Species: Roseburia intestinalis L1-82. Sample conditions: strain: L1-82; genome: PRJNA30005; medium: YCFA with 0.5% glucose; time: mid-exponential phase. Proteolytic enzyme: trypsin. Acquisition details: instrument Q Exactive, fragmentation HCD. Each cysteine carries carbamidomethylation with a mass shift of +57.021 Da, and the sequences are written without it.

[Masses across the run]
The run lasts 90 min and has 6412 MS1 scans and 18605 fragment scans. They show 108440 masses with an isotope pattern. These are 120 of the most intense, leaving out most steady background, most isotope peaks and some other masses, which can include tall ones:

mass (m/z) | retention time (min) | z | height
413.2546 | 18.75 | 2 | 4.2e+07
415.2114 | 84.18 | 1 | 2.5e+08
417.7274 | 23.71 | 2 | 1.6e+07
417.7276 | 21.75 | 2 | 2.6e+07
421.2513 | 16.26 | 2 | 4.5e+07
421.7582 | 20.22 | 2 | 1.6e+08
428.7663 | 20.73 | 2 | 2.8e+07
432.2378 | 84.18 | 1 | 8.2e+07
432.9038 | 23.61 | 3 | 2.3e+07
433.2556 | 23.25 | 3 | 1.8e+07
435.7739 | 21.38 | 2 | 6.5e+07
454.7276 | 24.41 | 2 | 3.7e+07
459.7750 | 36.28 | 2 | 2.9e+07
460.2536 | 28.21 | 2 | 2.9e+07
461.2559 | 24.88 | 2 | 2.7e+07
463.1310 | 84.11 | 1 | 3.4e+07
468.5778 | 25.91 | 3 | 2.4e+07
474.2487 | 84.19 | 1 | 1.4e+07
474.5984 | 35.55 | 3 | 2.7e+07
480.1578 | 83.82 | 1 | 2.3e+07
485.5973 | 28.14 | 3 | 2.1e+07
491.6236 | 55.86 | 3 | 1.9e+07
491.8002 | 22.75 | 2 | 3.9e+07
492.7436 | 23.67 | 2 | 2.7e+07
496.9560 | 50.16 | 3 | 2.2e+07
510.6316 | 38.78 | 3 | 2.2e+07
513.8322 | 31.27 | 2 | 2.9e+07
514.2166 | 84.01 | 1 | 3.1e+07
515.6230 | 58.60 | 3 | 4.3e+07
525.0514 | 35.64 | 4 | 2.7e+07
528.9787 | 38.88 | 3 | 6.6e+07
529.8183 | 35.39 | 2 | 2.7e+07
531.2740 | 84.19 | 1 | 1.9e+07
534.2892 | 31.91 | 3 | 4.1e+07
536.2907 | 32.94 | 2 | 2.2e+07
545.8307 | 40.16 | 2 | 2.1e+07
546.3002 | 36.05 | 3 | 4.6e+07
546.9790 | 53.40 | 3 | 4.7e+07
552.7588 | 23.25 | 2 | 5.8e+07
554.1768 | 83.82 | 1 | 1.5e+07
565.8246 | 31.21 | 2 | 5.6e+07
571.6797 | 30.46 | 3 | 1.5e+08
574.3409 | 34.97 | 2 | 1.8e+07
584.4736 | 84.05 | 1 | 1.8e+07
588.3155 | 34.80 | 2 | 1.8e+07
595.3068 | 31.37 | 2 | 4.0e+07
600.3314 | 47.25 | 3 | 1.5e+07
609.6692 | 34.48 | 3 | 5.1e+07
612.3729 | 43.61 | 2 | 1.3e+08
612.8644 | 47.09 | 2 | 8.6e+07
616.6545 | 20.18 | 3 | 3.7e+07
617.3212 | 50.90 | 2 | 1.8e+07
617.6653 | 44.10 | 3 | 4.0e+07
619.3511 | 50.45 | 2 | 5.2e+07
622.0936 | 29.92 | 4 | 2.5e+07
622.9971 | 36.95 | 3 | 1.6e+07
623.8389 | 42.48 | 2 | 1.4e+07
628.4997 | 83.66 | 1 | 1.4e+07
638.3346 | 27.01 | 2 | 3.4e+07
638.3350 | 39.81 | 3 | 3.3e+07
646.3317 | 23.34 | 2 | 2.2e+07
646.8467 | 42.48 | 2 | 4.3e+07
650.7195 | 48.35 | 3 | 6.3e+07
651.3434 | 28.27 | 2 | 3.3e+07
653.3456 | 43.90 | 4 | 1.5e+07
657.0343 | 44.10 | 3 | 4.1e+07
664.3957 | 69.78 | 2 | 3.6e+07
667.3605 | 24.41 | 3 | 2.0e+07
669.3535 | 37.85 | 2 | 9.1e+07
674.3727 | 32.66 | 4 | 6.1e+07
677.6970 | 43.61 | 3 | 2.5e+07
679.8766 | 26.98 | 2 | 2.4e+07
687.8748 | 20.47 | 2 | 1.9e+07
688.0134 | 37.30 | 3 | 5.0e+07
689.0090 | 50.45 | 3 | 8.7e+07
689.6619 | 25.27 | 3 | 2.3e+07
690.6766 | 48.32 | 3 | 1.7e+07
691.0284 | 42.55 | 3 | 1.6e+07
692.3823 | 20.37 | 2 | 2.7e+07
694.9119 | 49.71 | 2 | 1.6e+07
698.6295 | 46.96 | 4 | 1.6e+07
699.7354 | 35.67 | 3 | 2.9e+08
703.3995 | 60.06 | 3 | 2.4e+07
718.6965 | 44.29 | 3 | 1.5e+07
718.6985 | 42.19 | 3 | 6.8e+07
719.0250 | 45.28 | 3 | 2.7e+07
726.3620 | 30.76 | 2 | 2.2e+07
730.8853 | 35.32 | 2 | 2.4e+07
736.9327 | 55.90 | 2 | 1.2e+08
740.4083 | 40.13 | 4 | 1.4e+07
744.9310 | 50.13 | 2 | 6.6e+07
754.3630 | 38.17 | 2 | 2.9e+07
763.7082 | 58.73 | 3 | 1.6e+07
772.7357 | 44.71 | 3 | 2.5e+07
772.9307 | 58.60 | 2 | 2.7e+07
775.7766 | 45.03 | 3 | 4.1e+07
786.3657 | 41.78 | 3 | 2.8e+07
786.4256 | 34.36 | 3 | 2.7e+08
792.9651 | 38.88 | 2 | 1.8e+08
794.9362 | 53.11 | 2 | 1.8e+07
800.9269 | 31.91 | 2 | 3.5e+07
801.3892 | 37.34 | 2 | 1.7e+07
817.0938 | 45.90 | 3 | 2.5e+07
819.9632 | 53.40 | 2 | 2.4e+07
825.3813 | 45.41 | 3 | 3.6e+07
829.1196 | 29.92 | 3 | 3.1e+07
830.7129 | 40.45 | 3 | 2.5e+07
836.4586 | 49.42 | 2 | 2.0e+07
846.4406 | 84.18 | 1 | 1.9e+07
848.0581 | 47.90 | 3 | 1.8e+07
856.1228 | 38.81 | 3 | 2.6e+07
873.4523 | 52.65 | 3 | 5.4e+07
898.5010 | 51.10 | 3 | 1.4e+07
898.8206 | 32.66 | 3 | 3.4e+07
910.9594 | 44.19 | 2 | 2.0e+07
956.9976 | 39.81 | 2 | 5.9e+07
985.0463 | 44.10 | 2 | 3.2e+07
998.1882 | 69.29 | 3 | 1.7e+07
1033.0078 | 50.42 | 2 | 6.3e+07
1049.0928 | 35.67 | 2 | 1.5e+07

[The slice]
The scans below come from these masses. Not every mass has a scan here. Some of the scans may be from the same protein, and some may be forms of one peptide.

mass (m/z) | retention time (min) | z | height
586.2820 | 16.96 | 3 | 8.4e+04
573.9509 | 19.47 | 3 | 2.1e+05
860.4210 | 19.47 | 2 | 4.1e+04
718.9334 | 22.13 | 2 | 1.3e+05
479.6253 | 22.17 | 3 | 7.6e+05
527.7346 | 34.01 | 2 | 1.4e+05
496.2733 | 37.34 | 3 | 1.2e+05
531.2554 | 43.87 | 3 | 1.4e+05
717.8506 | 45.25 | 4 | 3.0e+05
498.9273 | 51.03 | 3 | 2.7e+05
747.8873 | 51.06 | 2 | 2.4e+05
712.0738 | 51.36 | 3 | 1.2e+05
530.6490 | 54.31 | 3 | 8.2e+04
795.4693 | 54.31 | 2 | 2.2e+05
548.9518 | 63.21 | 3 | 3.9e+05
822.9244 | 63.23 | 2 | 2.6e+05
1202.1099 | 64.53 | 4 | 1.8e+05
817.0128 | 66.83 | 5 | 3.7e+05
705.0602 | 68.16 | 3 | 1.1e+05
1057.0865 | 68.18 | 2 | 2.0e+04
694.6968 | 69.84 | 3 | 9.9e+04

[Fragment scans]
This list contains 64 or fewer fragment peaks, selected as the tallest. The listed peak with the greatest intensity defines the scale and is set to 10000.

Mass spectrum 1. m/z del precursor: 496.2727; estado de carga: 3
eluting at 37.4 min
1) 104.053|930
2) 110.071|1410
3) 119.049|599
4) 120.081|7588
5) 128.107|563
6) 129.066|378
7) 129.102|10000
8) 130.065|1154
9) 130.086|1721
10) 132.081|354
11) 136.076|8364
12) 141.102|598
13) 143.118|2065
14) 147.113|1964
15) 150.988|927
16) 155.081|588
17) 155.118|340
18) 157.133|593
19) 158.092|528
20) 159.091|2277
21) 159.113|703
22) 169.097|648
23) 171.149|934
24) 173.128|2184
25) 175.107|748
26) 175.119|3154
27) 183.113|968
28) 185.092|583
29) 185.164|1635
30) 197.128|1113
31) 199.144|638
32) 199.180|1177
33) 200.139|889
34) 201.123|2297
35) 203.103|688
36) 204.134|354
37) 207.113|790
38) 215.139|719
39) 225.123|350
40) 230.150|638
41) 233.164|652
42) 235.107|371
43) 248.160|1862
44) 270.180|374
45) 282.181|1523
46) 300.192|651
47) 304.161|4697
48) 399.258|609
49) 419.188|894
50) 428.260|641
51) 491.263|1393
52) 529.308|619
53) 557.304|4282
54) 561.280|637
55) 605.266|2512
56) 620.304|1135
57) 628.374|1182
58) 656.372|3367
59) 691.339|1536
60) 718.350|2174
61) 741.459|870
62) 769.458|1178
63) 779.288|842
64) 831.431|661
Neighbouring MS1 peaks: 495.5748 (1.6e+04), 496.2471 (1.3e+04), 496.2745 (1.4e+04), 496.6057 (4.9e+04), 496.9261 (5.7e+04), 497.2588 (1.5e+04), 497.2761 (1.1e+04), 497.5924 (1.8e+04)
Leading candidate: RTGLEVILWDER, near certain
Matched peaks: 175.12 y1, 304.16 y2, 419.19 y3, 605.27 y4, 718.35 y5, 831.43 y6, 158.09 b3^2+, 428.26 b4, 557.30 b5, 656.37 b6, 769.46 b7, 529.31 a5, 628.37 a6, 741.46 a7, 159.09 imm(W)

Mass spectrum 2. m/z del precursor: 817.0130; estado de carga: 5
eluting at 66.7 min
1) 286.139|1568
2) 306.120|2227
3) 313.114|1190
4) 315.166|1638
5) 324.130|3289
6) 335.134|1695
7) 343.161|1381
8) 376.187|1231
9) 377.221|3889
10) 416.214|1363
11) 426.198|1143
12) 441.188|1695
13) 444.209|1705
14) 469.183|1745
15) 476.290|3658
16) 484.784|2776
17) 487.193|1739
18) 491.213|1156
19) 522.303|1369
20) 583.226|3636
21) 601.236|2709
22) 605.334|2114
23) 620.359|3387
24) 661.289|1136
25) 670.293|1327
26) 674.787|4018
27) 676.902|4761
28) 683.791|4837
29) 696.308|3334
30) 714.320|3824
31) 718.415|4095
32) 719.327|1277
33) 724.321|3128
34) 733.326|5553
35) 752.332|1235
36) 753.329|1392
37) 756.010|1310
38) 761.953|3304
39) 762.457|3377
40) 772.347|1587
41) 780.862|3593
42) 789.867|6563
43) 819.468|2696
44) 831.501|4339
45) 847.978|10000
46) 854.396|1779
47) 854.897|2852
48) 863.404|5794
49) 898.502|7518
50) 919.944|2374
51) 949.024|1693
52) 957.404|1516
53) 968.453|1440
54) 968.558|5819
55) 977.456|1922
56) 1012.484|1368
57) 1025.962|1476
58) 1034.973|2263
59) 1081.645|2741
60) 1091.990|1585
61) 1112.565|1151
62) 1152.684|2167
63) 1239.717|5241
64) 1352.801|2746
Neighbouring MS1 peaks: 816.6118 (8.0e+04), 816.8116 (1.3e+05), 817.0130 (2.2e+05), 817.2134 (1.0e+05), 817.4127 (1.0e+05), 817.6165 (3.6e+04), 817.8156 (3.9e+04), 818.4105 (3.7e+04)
Leading candidate: EHGYNIGGEQSGHVIFLDDNTTGDGLLSALHLLEVMVK at M+2, near certain
Matched peaks: 377.22 y3, 476.29 y4, 605.33 y5, 718.42 y6, 831.50 y7, 968.56 y8, 484.78 y8^2+, 1081.65 y9, 1152.68 y10, 1239.72 y11, 620.36 y11^2+, 1352.80 y12, 676.90 y12^2+, 761.95 y14^2+, 819.47 y15^2+, 847.98 y16^2+, 898.50 y17^2+, 949.02 y18^2+, 324.13 b3, 487.19 b4, 601.24 b5, 714.32 b6, 957.40 b9, 683.79 b13^2+, 733.33 b14^2+, 789.87 b15^2+, 863.40 b16^2+, 919.94 b17^2+, 977.46 b18^2+, 1034.97 b19^2+, 1091.99 b20^2+, 1112.57 y21-NH3^2+, 306.12 b3-H2O, 469.18 b4-H2O, 583.23 b5-H2O, 696.31 b6-H2O, 753.33 b7-H2O, 674.79 b13-H2O^2+, 724.32 b14-H2O^2+, 780.86 b15-H2O^2+, 854.40 b16-H2O^2+, 854.90 b16-NH3^2+, 968.45 b18-H2O^2+, 1025.96 b19-H2O^2+, 286.14 internal DGL, 335.13 internal GYN, 343.16 internal GDGL, 376.19 internal FLD, 491.21 internal FLDD, 762.46 y14^2+ 13C

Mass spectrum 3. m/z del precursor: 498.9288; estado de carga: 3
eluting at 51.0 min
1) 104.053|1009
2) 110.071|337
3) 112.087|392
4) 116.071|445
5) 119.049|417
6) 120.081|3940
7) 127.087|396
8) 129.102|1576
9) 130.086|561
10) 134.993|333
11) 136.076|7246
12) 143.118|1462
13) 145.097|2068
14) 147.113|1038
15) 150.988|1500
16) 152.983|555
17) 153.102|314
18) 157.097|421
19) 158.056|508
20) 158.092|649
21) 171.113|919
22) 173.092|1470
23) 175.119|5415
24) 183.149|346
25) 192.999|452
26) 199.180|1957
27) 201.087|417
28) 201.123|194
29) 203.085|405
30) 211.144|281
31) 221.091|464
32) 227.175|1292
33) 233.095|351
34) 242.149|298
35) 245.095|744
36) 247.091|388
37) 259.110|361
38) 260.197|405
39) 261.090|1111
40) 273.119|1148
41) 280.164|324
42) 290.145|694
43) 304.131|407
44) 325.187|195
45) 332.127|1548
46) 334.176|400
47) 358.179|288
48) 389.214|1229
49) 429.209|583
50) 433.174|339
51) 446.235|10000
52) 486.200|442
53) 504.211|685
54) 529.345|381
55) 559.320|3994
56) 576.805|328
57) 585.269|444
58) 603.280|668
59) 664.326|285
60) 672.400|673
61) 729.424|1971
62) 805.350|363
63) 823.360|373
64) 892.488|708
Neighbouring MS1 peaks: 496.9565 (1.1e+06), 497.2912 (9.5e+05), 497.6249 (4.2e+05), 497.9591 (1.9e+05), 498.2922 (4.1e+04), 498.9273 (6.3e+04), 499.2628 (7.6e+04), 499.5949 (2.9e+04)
Leading candidate: TAMEAVYGLLGVDR, near certain
Matched peaks: 175.12 y1, 290.15 y2, 389.21 y3, 446.24 y4, 559.32 y5, 280.16 y5^2+, 672.40 y6, 729.42 y7, 892.49 y8, 173.09 b2, 304.13 b3, 433.17 b4, 504.21 b5, 603.28 b6, 823.36 b8, 158.09 y1-NH3, 273.12 y2-NH3, 429.21 y4-NH3, 486.20 b5-H2O, 585.27 b6-H2O, 805.35 b8-H2O, 145.10 a2, 129.10 internal GV-CO, 143.12 internal AV-CO, 157.10 internal GV, 171.11 internal AV, 199.18 internal LL-CO, 201.09 internal EA, 203.09 internal AM, 221.09 internal YG, 227.18 internal LL, 233.10 internal ME-CO, 261.09 internal ME, 332.13 internal AME, 334.18 internal AVY, 104.05 imm(M), 112.09 imm(R-NH3), 136.08 imm(Y)

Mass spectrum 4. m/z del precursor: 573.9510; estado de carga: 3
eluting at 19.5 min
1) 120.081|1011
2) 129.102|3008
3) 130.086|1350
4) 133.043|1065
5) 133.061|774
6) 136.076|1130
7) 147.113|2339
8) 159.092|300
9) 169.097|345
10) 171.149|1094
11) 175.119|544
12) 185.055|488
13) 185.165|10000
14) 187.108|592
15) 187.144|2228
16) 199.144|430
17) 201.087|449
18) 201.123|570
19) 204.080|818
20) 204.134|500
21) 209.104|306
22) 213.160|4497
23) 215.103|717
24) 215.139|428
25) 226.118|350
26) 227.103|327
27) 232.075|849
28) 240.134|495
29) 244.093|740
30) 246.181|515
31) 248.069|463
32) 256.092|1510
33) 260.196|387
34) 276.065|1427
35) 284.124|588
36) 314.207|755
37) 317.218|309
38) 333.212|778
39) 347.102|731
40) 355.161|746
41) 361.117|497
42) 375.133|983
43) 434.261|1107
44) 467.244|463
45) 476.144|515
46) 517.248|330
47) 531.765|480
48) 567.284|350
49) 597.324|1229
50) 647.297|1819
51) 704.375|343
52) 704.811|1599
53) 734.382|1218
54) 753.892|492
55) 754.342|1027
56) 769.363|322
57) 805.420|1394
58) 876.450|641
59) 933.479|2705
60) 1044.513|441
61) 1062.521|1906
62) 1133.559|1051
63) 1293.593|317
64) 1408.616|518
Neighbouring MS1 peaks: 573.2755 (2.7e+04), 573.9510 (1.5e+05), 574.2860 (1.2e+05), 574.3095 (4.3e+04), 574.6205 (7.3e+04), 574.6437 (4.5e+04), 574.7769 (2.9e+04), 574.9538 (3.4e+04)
Leading candidate: IVVDCAEGAAHYTSVK, near certain
Matched peaks: 147.11 y1, 246.18 y2, 333.21 y3, 434.26 y4, 597.32 y5, 734.38 y6, 805.42 y7, 876.45 y8, 933.48 y9, 467.24 y9^2+, 1062.52 y10, 531.77 y10^2+, 1133.56 y11, 567.28 y11^2+, 1293.59 y12, 647.30 y12^2+, 1408.62 y13, 704.81 y13^2+, 754.34 y14^2+, 213.16 b2, 129.10 y1-H2O, 130.09 y1-NH3, 1044.51 y10-H2O, 185.17 a2, 169.10 internal SV-H2O, 171.15 internal VV-CO, 187.11 internal SV, 199.14 internal VV, 201.09 internal AE, 204.08 internal CA-CO, 209.10 internal AH, 215.10 internal VD, 232.08 internal CA, 248.07 internal DC-CO, 276.07 internal DC, 347.10 internal DCA, 361.12 internal CAE, 375.13 internal VDC, 476.14 internal DCAE, 133.04 imm(C(cam)), 136.08 imm(Y)

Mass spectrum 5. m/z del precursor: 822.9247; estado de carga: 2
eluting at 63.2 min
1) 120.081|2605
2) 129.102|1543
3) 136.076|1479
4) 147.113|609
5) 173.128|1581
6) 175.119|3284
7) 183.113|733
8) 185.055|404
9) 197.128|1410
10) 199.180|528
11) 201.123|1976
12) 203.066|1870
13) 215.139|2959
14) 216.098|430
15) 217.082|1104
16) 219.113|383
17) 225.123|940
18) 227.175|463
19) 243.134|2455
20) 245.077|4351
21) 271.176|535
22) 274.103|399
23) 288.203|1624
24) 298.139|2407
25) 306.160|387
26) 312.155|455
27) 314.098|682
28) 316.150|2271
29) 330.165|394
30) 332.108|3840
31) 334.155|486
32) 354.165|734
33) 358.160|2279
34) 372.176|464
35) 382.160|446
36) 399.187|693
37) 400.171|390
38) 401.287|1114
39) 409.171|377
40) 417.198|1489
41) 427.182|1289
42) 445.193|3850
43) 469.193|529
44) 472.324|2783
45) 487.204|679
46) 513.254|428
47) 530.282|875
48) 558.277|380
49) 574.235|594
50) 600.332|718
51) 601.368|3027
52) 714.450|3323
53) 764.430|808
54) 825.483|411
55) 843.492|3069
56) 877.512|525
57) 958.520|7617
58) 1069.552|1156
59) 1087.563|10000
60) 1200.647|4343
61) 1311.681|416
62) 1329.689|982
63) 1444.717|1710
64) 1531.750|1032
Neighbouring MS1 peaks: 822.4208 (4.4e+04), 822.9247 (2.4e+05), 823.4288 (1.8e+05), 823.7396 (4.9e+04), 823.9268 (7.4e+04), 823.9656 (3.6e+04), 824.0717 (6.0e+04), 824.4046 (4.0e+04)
Leading candidate: LSDELEDEIEALIR, near certain
Matched peaks: 175.12 y1, 288.20 y2, 401.29 y3, 472.32 y4, 601.37 y5, 714.45 y6, 843.49 y7, 958.52 y8, 1087.56 y9, 1200.65 y10, 1329.69 y11, 1444.72 y12, 1531.75 y13, 201.12 b2, 316.15 b3, 445.19 b4, 558.28 b5, 271.18 y2-NH3, 825.48 y7-H2O, 1069.55 y9-H2O, 1311.68 y11-H2O, 183.11 b2-H2O, 298.14 b3-H2O, 427.18 b4-H2O, 173.13 a2, 417.20 a4, 530.28 a5, 185.06 internal SD-H2O, 199.18 internal LI-CO, 203.07 internal SD, 215.14 internal EL-CO, 217.08 internal DE-CO, 225.12 internal EL-H2O, 227.18 internal LI, 243.13 internal EL, 245.08 internal DE, 314.10 internal SDE-H2O, 332.11 internal SDE, 354.17 internal ELE-H2O, 358.16 internal DEL, 372.18 internal ELE, 487.20 internal DELE

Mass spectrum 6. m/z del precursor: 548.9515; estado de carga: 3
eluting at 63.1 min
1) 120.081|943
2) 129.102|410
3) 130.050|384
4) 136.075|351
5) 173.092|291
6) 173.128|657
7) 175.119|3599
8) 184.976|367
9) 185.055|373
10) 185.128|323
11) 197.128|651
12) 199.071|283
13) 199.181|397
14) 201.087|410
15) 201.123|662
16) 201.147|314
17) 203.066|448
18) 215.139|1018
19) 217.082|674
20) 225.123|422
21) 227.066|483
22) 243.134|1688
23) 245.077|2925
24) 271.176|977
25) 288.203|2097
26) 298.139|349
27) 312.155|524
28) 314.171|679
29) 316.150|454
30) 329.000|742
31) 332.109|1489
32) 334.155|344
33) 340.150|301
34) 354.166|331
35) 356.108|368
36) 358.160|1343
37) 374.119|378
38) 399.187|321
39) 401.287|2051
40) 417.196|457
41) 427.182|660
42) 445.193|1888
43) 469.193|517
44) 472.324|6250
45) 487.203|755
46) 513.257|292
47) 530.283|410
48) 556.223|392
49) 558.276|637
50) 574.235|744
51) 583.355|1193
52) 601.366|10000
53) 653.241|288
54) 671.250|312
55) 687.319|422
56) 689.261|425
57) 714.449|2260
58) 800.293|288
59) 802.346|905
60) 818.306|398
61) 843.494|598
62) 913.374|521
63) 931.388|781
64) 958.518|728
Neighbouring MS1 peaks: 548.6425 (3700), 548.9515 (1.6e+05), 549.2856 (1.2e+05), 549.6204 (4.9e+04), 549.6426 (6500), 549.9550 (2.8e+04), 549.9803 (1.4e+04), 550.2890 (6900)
The same neutral mass as scan 5, at another charge and at about the same time. Recurring here: that scan's y1, y2, y3, y4, y5, y6, y7 and y8.
Leading candidate: LSDELEDEIEALIR, near certain
Matched peaks: 175.12 y1, 288.20 y2, 401.29 y3, 201.15 y3^2+, 472.32 y4, 601.37 y5, 714.45 y6, 843.49 y7, 958.52 y8, 201.12 b2, 316.15 b3, 445.19 b4, 558.28 b5, 687.32 b6, 802.35 b7, 931.39 b8, 271.18 y2-NH3, 583.36 y5-H2O, 298.14 b3-H2O, 427.18 b4-H2O, 913.37 b8-H2O, 173.13 a2, 417.20 a4, 530.28 a5, 173.09 internal EA-CO, 185.06 internal SD-H2O, 185.13 internal AL, 201.09 internal EA, 203.07 internal SD, 215.14 internal EL-CO, 217.08 internal DE-CO, 225.12 internal EL-H2O, 227.07 internal DE-H2O, 243.13 internal EL, 245.08 internal DE, 314.17 internal IEA, 332.11 internal SDE, 340.15 internal DEL-H2O, 356.11 internal EDE-H2O, 358.16 internal DEL, 374.12 internal EDE, 487.20 internal DELE

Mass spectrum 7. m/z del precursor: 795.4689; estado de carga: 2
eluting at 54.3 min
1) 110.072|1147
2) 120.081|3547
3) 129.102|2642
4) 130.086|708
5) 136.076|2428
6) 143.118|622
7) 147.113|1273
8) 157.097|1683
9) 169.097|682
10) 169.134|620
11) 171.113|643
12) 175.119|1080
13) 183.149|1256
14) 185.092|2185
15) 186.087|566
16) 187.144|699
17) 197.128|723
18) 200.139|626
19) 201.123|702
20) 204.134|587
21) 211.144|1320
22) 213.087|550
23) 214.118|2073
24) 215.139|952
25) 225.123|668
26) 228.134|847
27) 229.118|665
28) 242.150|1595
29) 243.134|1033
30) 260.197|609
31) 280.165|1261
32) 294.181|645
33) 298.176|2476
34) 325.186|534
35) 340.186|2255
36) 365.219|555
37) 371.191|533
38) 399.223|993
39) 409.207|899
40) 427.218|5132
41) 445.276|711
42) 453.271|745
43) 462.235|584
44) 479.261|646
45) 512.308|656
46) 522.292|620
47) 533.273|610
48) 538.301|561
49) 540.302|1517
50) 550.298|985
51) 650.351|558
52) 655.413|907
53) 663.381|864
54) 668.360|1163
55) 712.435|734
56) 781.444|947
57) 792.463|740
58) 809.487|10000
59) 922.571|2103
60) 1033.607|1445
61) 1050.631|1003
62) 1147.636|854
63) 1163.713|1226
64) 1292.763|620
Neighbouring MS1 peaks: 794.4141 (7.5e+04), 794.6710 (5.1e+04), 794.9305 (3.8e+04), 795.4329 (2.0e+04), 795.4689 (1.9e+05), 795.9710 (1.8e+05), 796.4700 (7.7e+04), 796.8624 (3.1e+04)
Leading candidate: SPLEIQLPGPLNALK, near certain
Matched peaks: 147.11 y1, 260.20 y2, 445.28 y4, 655.41 y6, 712.44 y7, 809.49 y8, 922.57 y9, 1050.63 y10, 1163.71 y11, 1292.76 y12, 185.09 b2, 298.18 b3, 427.22 b4, 540.30 b5, 668.36 b6, 781.44 b7, 129.10 y1-H2O, 130.09 y1-NH3, 792.46 y8-NH3, 453.27 y9-NH3^2+, 1033.61 y10-NH3, 280.17 b3-H2O, 409.21 b4-H2O, 522.29 b5-H2O, 650.35 b6-H2O, 157.10 a2, 399.22 a4, 512.31 a5, 183.15 internal PL-CO, 186.09 internal NA, 200.14 internal LN-CO, 211.14 internal PL, 215.14 internal LE-CO, 225.12 internal LE-H2O, 228.13 internal LN, 242.15 internal IQ, 243.13 internal LE, 325.19 internal PLN, 340.19 internal PLE, 365.22 internal LPGP, 371.19 internal EIQ, 479.26 internal PGPLN, 550.30 internal PGPLNA

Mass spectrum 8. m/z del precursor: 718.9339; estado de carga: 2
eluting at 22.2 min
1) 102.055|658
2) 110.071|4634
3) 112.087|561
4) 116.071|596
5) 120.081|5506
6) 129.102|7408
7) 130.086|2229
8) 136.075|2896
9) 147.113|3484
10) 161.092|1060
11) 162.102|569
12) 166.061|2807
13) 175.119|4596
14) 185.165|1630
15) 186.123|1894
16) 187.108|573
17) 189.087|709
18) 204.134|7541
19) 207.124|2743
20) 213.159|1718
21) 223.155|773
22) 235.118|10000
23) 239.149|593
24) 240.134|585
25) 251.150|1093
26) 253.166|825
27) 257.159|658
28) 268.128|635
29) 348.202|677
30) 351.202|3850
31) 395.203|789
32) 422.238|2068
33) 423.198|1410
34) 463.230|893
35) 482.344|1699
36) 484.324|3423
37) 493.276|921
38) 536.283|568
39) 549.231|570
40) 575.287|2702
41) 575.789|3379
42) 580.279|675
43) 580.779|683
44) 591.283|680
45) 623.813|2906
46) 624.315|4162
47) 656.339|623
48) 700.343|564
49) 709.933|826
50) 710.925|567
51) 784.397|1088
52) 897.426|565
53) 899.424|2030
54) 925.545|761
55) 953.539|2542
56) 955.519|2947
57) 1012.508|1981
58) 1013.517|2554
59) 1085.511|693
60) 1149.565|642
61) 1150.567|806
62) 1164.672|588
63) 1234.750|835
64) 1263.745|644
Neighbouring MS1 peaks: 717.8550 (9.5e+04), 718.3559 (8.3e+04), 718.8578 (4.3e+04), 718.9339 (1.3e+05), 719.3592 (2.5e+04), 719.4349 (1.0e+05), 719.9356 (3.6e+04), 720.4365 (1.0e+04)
Leading candidate: VLIRPSGTEPLVR, very likely
Matched peaks: 175.12 y1, 484.32 y4, 955.52 y9, 213.16 b2, 482.34 b4, 953.54 b9, 257.16 y2-NH3, 185.17 a2, 925.55 a9, 102.06 imm(E), 112.09 imm(R-NH3)
Apparently also in the isolation window: TSPHLDGAYAAFGK (2+, m/z 717.85): 147.11 y1, 189.09 b2, 204.13 y2, 351.20 y3, 422.24 y4, 423.20 b4, 493.28 y5, 536.28 b5, 656.34 y6, 784.40 y8, 899.42 y9, 1012.51 y10, 1149.57 y11

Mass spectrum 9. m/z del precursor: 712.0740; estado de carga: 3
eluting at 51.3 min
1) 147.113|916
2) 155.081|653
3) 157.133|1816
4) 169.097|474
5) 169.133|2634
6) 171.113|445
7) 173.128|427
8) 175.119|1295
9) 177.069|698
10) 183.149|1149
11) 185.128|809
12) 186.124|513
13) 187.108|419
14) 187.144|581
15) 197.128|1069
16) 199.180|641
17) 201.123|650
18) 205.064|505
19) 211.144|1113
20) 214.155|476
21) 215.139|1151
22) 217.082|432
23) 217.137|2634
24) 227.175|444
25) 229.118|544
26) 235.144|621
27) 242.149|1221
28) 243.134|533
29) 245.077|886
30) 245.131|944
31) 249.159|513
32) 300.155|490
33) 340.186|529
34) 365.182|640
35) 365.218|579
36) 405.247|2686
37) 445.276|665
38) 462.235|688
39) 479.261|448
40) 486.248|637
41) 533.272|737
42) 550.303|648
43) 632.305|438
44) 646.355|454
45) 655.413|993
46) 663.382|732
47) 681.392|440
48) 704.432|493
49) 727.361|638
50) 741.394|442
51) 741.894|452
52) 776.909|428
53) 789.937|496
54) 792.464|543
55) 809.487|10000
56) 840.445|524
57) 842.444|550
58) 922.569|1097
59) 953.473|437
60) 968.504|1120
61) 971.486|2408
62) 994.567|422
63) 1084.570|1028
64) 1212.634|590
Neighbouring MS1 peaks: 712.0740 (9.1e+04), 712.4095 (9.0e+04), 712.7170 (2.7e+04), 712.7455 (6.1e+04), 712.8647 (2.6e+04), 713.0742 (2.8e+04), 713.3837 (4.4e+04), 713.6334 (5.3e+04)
Relative to scan 7, the neutral mass is about 544.28 Da heavier. Shared peaks include scan 7's y1, y4, y6, y8 and y9. Shifted by that mass: that scan's b3 to 842.44 (b8 here), b4 to 971.49 (b9 here), b5 to 1084.57 (b10 here), b6 to 1212.63 (b11 here).
Leading candidate: LMDGKSPLEIQLPGPLNALK, near certain
Matched peaks: 147.11 y1, 445.28 y4, 655.41 y6, 809.49 y8, 405.25 y8^2+, 922.57 y9, 245.13 b2, 632.31 b6, 365.18 b7^2+, 842.44 b8, 971.49 b9, 486.25 b9^2+, 1084.57 b10, 1212.63 b11, 792.46 y8-NH3, 953.47 b9-H2O, 217.14 a2, 155.08 internal PG, 157.13 internal AL-CO, 183.15 internal PL-CO, 185.13 internal AL, 186.12 internal GK, 211.14 internal PL, 214.16 internal IQ-CO, 215.14 internal LE-CO, 242.15 internal IQ, 243.13 internal LE, 340.19 internal PLE, 365.22 internal LPGP, 479.26 internal PGPLN

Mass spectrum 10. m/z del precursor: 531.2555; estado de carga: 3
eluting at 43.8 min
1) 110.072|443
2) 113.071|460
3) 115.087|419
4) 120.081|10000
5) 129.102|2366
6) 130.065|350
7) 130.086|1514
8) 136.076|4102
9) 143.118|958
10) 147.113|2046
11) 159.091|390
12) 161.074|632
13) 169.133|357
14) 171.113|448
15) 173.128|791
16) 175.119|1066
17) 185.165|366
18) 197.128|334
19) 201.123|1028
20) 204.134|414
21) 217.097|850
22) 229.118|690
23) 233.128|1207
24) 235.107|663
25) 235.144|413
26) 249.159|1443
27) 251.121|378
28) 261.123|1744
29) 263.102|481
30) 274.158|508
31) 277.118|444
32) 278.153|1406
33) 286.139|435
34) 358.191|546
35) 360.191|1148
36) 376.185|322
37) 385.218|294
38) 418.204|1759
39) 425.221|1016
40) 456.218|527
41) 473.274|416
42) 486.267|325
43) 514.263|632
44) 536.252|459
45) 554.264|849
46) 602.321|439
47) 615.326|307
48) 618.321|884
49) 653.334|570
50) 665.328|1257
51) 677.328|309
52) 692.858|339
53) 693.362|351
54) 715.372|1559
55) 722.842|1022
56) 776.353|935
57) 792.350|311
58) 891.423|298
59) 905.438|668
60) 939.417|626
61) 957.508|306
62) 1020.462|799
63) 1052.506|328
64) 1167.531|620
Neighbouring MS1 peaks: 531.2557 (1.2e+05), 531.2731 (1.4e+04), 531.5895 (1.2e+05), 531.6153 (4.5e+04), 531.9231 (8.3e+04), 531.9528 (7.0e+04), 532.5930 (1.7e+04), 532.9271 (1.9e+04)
Leading candidate: FDLRDEYVEFMK, near certain
Matched peaks: 147.11 y1, 278.15 y2, 425.22 y3, 554.26 y4, 653.33 y5, 665.33 y10^2+, 722.84 y11^2+, 263.10 b2, 376.19 b3, 776.35 b6, 939.42 b7, 1167.53 b9, 129.10 y1-H2O, 130.09 y1-NH3, 261.12 y2-NH3, 536.25 y4-H2O, 235.11 a2, 201.12 internal DL-CO, 229.12 internal DL, 277.12 internal EF, 385.22 internal DLR, 514.26 internal LRDE, 120.08 imm(F), 136.08 imm(Y)

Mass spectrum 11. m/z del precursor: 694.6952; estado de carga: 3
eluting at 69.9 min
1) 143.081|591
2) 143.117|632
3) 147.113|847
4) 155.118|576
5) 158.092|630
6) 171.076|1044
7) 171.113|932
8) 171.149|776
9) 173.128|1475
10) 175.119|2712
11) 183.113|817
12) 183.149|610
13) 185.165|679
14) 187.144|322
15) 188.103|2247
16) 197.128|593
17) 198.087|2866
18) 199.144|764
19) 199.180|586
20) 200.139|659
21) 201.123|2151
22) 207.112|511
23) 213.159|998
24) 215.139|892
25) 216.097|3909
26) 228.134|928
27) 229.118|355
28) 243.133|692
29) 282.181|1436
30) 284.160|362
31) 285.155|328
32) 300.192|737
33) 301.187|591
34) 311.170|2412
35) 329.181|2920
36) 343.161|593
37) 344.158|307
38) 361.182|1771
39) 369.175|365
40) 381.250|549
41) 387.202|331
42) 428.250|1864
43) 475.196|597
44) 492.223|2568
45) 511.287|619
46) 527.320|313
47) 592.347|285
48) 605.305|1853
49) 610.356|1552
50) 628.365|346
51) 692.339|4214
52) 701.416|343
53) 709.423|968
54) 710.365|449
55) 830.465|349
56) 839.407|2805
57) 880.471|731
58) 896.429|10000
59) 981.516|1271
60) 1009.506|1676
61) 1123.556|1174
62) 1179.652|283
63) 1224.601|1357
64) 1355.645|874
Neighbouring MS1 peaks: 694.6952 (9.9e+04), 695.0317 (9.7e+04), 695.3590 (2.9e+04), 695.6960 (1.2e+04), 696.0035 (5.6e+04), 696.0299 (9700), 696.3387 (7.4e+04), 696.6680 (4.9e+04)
Leading candidate: NTIVVTVMTNLGFSLMGER, near certain
Matched peaks: 175.12 y1, 361.18 y3, 492.22 y4, 605.31 y5, 692.34 y6, 839.41 y7, 896.43 y8, 1009.51 y9, 1123.56 y10, 1224.60 y11, 1355.65 y12, 216.10 b2, 329.18 b3, 428.25 b4, 527.32 b5, 628.37 b6, 158.09 y1-NH3, 344.16 y3-NH3, 475.20 y4-NH3, 198.09 b2-H2O, 311.17 b3-H2O, 610.36 b6-H2O, 709.42 b7-H2O, 188.10 a2, 301.19 a3, 143.12 internal LG-CO, 171.11 internal LG, 171.15 internal VV-CO, 173.13 internal VT-CO, 183.11 internal VT-H2O, 185.17 internal IV-CO, 187.14 internal TI-CO, 197.13 internal TI-H2O, 199.14 internal VV, 200.14 internal NL-CO, 201.12 internal VT, 213.16 internal IV, 215.14 internal TI, 228.13 internal NL, 282.18 internal VVT-H2O, 285.16 internal NLG, 300.19 internal VVT

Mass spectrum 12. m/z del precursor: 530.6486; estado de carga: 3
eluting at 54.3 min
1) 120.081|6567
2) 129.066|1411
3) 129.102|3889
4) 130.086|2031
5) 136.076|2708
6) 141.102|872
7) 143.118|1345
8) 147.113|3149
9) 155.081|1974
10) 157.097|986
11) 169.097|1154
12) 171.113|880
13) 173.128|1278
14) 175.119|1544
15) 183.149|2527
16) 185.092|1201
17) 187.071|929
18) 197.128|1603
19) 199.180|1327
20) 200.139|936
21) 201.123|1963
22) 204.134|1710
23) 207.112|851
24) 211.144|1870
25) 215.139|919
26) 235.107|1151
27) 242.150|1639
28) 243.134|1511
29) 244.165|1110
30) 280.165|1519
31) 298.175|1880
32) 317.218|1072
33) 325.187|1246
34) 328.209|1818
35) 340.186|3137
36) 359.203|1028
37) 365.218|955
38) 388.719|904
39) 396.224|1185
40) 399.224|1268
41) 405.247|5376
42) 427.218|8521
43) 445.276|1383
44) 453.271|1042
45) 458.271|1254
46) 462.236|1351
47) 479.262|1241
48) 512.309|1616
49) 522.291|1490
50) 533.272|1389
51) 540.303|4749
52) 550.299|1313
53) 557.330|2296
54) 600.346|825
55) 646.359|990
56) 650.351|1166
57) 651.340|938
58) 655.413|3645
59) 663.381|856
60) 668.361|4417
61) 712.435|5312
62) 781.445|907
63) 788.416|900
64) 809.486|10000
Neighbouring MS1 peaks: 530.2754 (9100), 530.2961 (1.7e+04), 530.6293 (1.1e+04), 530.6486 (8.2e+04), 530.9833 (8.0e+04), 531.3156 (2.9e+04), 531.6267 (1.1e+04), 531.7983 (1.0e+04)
Same neutral mass as scan 7, at another charge and at about the same time. Recurring here: that scan's b5, b6, b7, y1, y4, y6, y7 and y8.
Leading candidate: SPLEIQLPGPLNALK, near certain
Matched peaks: 147.11 y1, 445.28 y4, 655.41 y6, 328.21 y6^2+, 712.44 y7, 809.49 y8, 405.25 y8^2+, 185.09 b2, 298.18 b3, 427.22 b4, 540.30 b5, 668.36 b6, 781.45 b7, 129.10 y1-H2O, 130.09 y1-NH3, 453.27 y9-NH3^2+, 280.17 b3-H2O, 522.29 b5-H2O, 650.35 b6-H2O, 651.34 b6-NH3, 157.10 a2, 399.22 a4, 512.31 a5, 155.08 internal PG, 183.15 internal PL-CO, 211.14 internal PL, 215.14 internal LE-CO, 242.15 internal IQ, 243.13 internal LE, 325.19 internal PLN, 340.19 internal PLE, 365.22 internal LPGP, 396.22 internal QLPG, 479.26 internal PGPLN, 550.30 internal PGPLNA

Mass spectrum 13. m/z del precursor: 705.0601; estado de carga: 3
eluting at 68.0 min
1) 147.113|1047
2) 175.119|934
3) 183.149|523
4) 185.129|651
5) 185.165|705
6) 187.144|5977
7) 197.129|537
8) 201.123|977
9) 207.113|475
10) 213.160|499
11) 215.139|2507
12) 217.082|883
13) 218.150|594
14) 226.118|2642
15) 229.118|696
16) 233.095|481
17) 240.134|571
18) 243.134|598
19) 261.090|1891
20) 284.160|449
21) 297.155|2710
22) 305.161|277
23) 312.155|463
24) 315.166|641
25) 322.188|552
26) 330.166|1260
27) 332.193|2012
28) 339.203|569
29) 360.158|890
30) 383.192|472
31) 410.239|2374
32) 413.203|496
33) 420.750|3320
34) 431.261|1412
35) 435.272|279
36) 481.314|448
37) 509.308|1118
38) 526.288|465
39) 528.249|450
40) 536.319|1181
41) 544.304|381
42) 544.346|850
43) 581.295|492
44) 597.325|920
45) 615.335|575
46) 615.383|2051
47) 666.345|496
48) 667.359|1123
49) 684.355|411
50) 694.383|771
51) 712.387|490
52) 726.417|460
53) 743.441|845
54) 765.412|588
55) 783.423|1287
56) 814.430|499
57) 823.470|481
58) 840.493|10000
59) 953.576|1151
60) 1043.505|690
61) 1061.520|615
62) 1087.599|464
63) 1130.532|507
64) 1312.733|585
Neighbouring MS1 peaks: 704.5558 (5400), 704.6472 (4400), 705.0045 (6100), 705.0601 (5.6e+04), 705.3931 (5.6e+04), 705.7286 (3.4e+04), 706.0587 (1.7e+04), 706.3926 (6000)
Leading candidate: TLSELASVMEVLPQALVNAK, near certain
Matched peaks: 147.11 y1, 218.15 y2, 332.19 y3, 431.26 y4, 544.35 y5, 615.38 y6, 743.44 y7, 840.49 y8, 420.75 y8^2+, 953.58 y9, 1312.73 y12, 215.14 b2, 615.34 b6, 1061.52 b10, 201.12 y2-NH3, 315.17 y3-NH3, 726.42 y7-NH3, 823.47 y8-NH3, 197.13 b2-H2O, 284.16 b3-H2O, 413.20 b4-H2O, 526.29 b5-H2O, 597.33 b6-H2O, 684.36 b7-H2O, 783.42 b8-H2O, 1043.51 b10-H2O, 187.14 a2, 185.13 internal LA, 185.17 internal VL-CO, 213.16 internal VL, 217.08 internal SE, 226.12 internal PQ, 229.12 internal EV, 233.10 internal ME-CO, 243.13 internal EL, 261.09 internal ME, 297.16 internal PQA, 312.16 internal LSE-H2O, 330.17 internal LSE, 339.20 internal LPQ, 360.16 internal VME, 410.24 internal LPQA, 509.31 internal PQALV

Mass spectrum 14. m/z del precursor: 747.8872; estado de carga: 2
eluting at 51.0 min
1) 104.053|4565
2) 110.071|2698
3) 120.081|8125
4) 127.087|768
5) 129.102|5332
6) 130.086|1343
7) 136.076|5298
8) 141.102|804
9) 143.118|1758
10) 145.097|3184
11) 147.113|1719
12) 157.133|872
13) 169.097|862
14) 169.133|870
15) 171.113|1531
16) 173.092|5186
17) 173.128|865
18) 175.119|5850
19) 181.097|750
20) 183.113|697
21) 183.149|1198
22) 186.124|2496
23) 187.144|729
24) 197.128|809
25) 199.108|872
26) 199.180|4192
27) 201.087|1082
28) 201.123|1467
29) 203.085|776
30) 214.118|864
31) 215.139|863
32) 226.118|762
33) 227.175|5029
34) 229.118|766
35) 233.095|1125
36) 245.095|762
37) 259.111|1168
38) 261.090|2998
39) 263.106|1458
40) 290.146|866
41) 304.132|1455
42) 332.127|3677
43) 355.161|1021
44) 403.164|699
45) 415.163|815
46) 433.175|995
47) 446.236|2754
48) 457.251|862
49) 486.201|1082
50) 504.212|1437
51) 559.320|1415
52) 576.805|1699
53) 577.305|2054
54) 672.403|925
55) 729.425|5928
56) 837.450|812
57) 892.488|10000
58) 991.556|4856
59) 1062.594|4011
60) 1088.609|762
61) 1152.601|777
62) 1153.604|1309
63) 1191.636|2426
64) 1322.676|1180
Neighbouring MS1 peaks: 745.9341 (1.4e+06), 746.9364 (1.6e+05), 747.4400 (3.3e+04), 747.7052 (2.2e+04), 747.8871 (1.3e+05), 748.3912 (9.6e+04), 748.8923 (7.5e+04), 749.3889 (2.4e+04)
The same neutral mass as scan 3, in a different charge state and at about the same time. Shared peaks include scan 3's b5, y1, y2, y4, y5, y6, y7 and y8.
Leading candidate: TAMEAVYGLLGVDR, near certain
Matched peaks: 175.12 y1, 290.15 y2, 446.24 y4, 559.32 y5, 672.40 y6, 729.43 y7, 892.49 y8, 991.56 y9, 1062.59 y10, 1191.64 y11, 1322.68 y12, 173.09 b2, 304.13 b3, 433.18 b4, 504.21 b5, 415.16 b4-H2O, 486.20 b5-H2O, 145.10 a2, 143.12 internal AV-CO, 171.11 internal AV, 199.18 internal LL-CO, 201.09 internal EA, 203.09 internal AM, 227.18 internal LL, 233.10 internal ME-CO, 261.09 internal ME, 332.13 internal AME, 403.16 internal AMEA, 104.05 imm(M), 136.08 imm(Y)

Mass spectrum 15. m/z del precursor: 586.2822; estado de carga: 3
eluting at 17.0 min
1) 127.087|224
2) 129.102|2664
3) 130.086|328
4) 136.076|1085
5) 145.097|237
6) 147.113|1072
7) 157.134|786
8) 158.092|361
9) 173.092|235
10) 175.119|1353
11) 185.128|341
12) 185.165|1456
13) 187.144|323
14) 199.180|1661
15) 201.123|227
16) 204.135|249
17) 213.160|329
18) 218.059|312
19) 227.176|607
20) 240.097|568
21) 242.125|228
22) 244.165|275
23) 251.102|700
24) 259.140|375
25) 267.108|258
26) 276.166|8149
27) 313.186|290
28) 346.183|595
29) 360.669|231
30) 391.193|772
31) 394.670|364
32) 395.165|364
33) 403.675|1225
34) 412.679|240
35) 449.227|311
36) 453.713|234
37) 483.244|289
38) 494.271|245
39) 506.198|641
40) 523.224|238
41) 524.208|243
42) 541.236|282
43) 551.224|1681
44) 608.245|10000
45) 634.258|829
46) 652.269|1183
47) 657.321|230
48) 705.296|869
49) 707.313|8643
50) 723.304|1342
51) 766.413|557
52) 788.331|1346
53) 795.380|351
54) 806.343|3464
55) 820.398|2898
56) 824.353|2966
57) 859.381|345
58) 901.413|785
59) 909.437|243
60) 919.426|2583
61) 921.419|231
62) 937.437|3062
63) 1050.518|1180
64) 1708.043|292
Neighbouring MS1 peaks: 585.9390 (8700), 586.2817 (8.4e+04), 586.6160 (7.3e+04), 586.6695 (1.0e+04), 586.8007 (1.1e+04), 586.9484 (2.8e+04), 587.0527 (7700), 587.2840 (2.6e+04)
Leading candidate: EQEHQATIIVGCDTR, near certain
Matched peaks: 175.12 y1, 276.17 y2, 391.19 y3, 551.22 y4, 608.25 y5, 707.31 y6, 820.40 y7, 524.21 b4, 652.27 b5, 723.30 b6, 824.35 b7, 412.68 b7^2+, 937.44 b8, 1050.52 b9, 158.09 y1-NH3, 259.14 y2-NH3, 267.11 y4-H2O^2+, 240.10 b2-H2O, 506.20 b4-H2O, 634.26 b5-H2O, 705.30 b6-H2O, 806.34 b7-H2O, 403.68 b7-H2O^2+, 919.43 b8-H2O, 909.44 a8, 145.10 internal AT-CO, 173.09 internal AT, 185.17 internal IV-CO, 199.18 internal II-CO, 213.16 internal IV, 218.06 internal GC, 227.18 internal II, 395.17 internal QEH, 523.22 internal QEHQ

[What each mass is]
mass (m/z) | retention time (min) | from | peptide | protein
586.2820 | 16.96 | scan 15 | EQEHQATIIVGCDTR | glmM
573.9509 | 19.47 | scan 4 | IVVDCAEGAAHYTSVK | glmM
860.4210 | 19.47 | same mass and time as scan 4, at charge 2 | IVVDCAEGAAHYTSVK | glmM
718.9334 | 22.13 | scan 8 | VLIRPSGTEPLVR | glmM
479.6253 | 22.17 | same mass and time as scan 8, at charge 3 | VLIRPSGTEPLVR | glmM
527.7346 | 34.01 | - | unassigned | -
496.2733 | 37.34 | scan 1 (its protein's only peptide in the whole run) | RTGLEVILWDER | yrrK (rests on one peptide)
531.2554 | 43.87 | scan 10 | FDLRDEYVEFMK | glmM
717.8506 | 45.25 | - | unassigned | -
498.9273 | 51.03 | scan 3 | TAMEAVYGLLGVDR | Oleate hydratase (C7G8R7)
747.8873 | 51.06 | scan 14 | TAMEAVYGLLGVDR | Oleate hydratase (C7G8R7)
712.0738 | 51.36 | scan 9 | LMDGKSPLEIQLPGPLNALK | Oleate hydratase (C7G8R7)
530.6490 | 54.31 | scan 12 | SPLEIQLPGPLNALK | Oleate hydratase (C7G8R7)
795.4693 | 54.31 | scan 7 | SPLEIQLPGPLNALK | Oleate hydratase (C7G8R7)
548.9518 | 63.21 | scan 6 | LSDELEDEIEALIR | glmM
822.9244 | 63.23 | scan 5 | LSDELEDEIEALIR | glmM
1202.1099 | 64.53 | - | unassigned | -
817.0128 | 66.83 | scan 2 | EHGYNIGGEQSGHVIFLDDNTTGDGLLSALHLLEVMVK at M+2 | glmM
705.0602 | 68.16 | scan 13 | TLSELASVMEVLPQALVNAK | glmM
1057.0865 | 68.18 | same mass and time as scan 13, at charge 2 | TLSELASVMEVLPQALVNAK | glmM
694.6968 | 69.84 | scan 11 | NTIVVTVMTNLGFSLMGER | glmM

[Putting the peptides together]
- Scans 2, 4, 5, 6, 8, 10, 11, 13 and 15: 8 peptides of Phosphoglucosamine mutase (glmM, C7G9K4). These scans cover residues 37-51, 120-133, 154-165, 177-192, 279-297, 318-355, 359-378 and 410-422 of its 449 residues.
- Scans 3, 7, 9, 12 and 14: 3 peptides of Oleate hydratase (RIL182_03351, C7G8R7). These scans cover residues 578-591 and 613-632 of its 660 residues.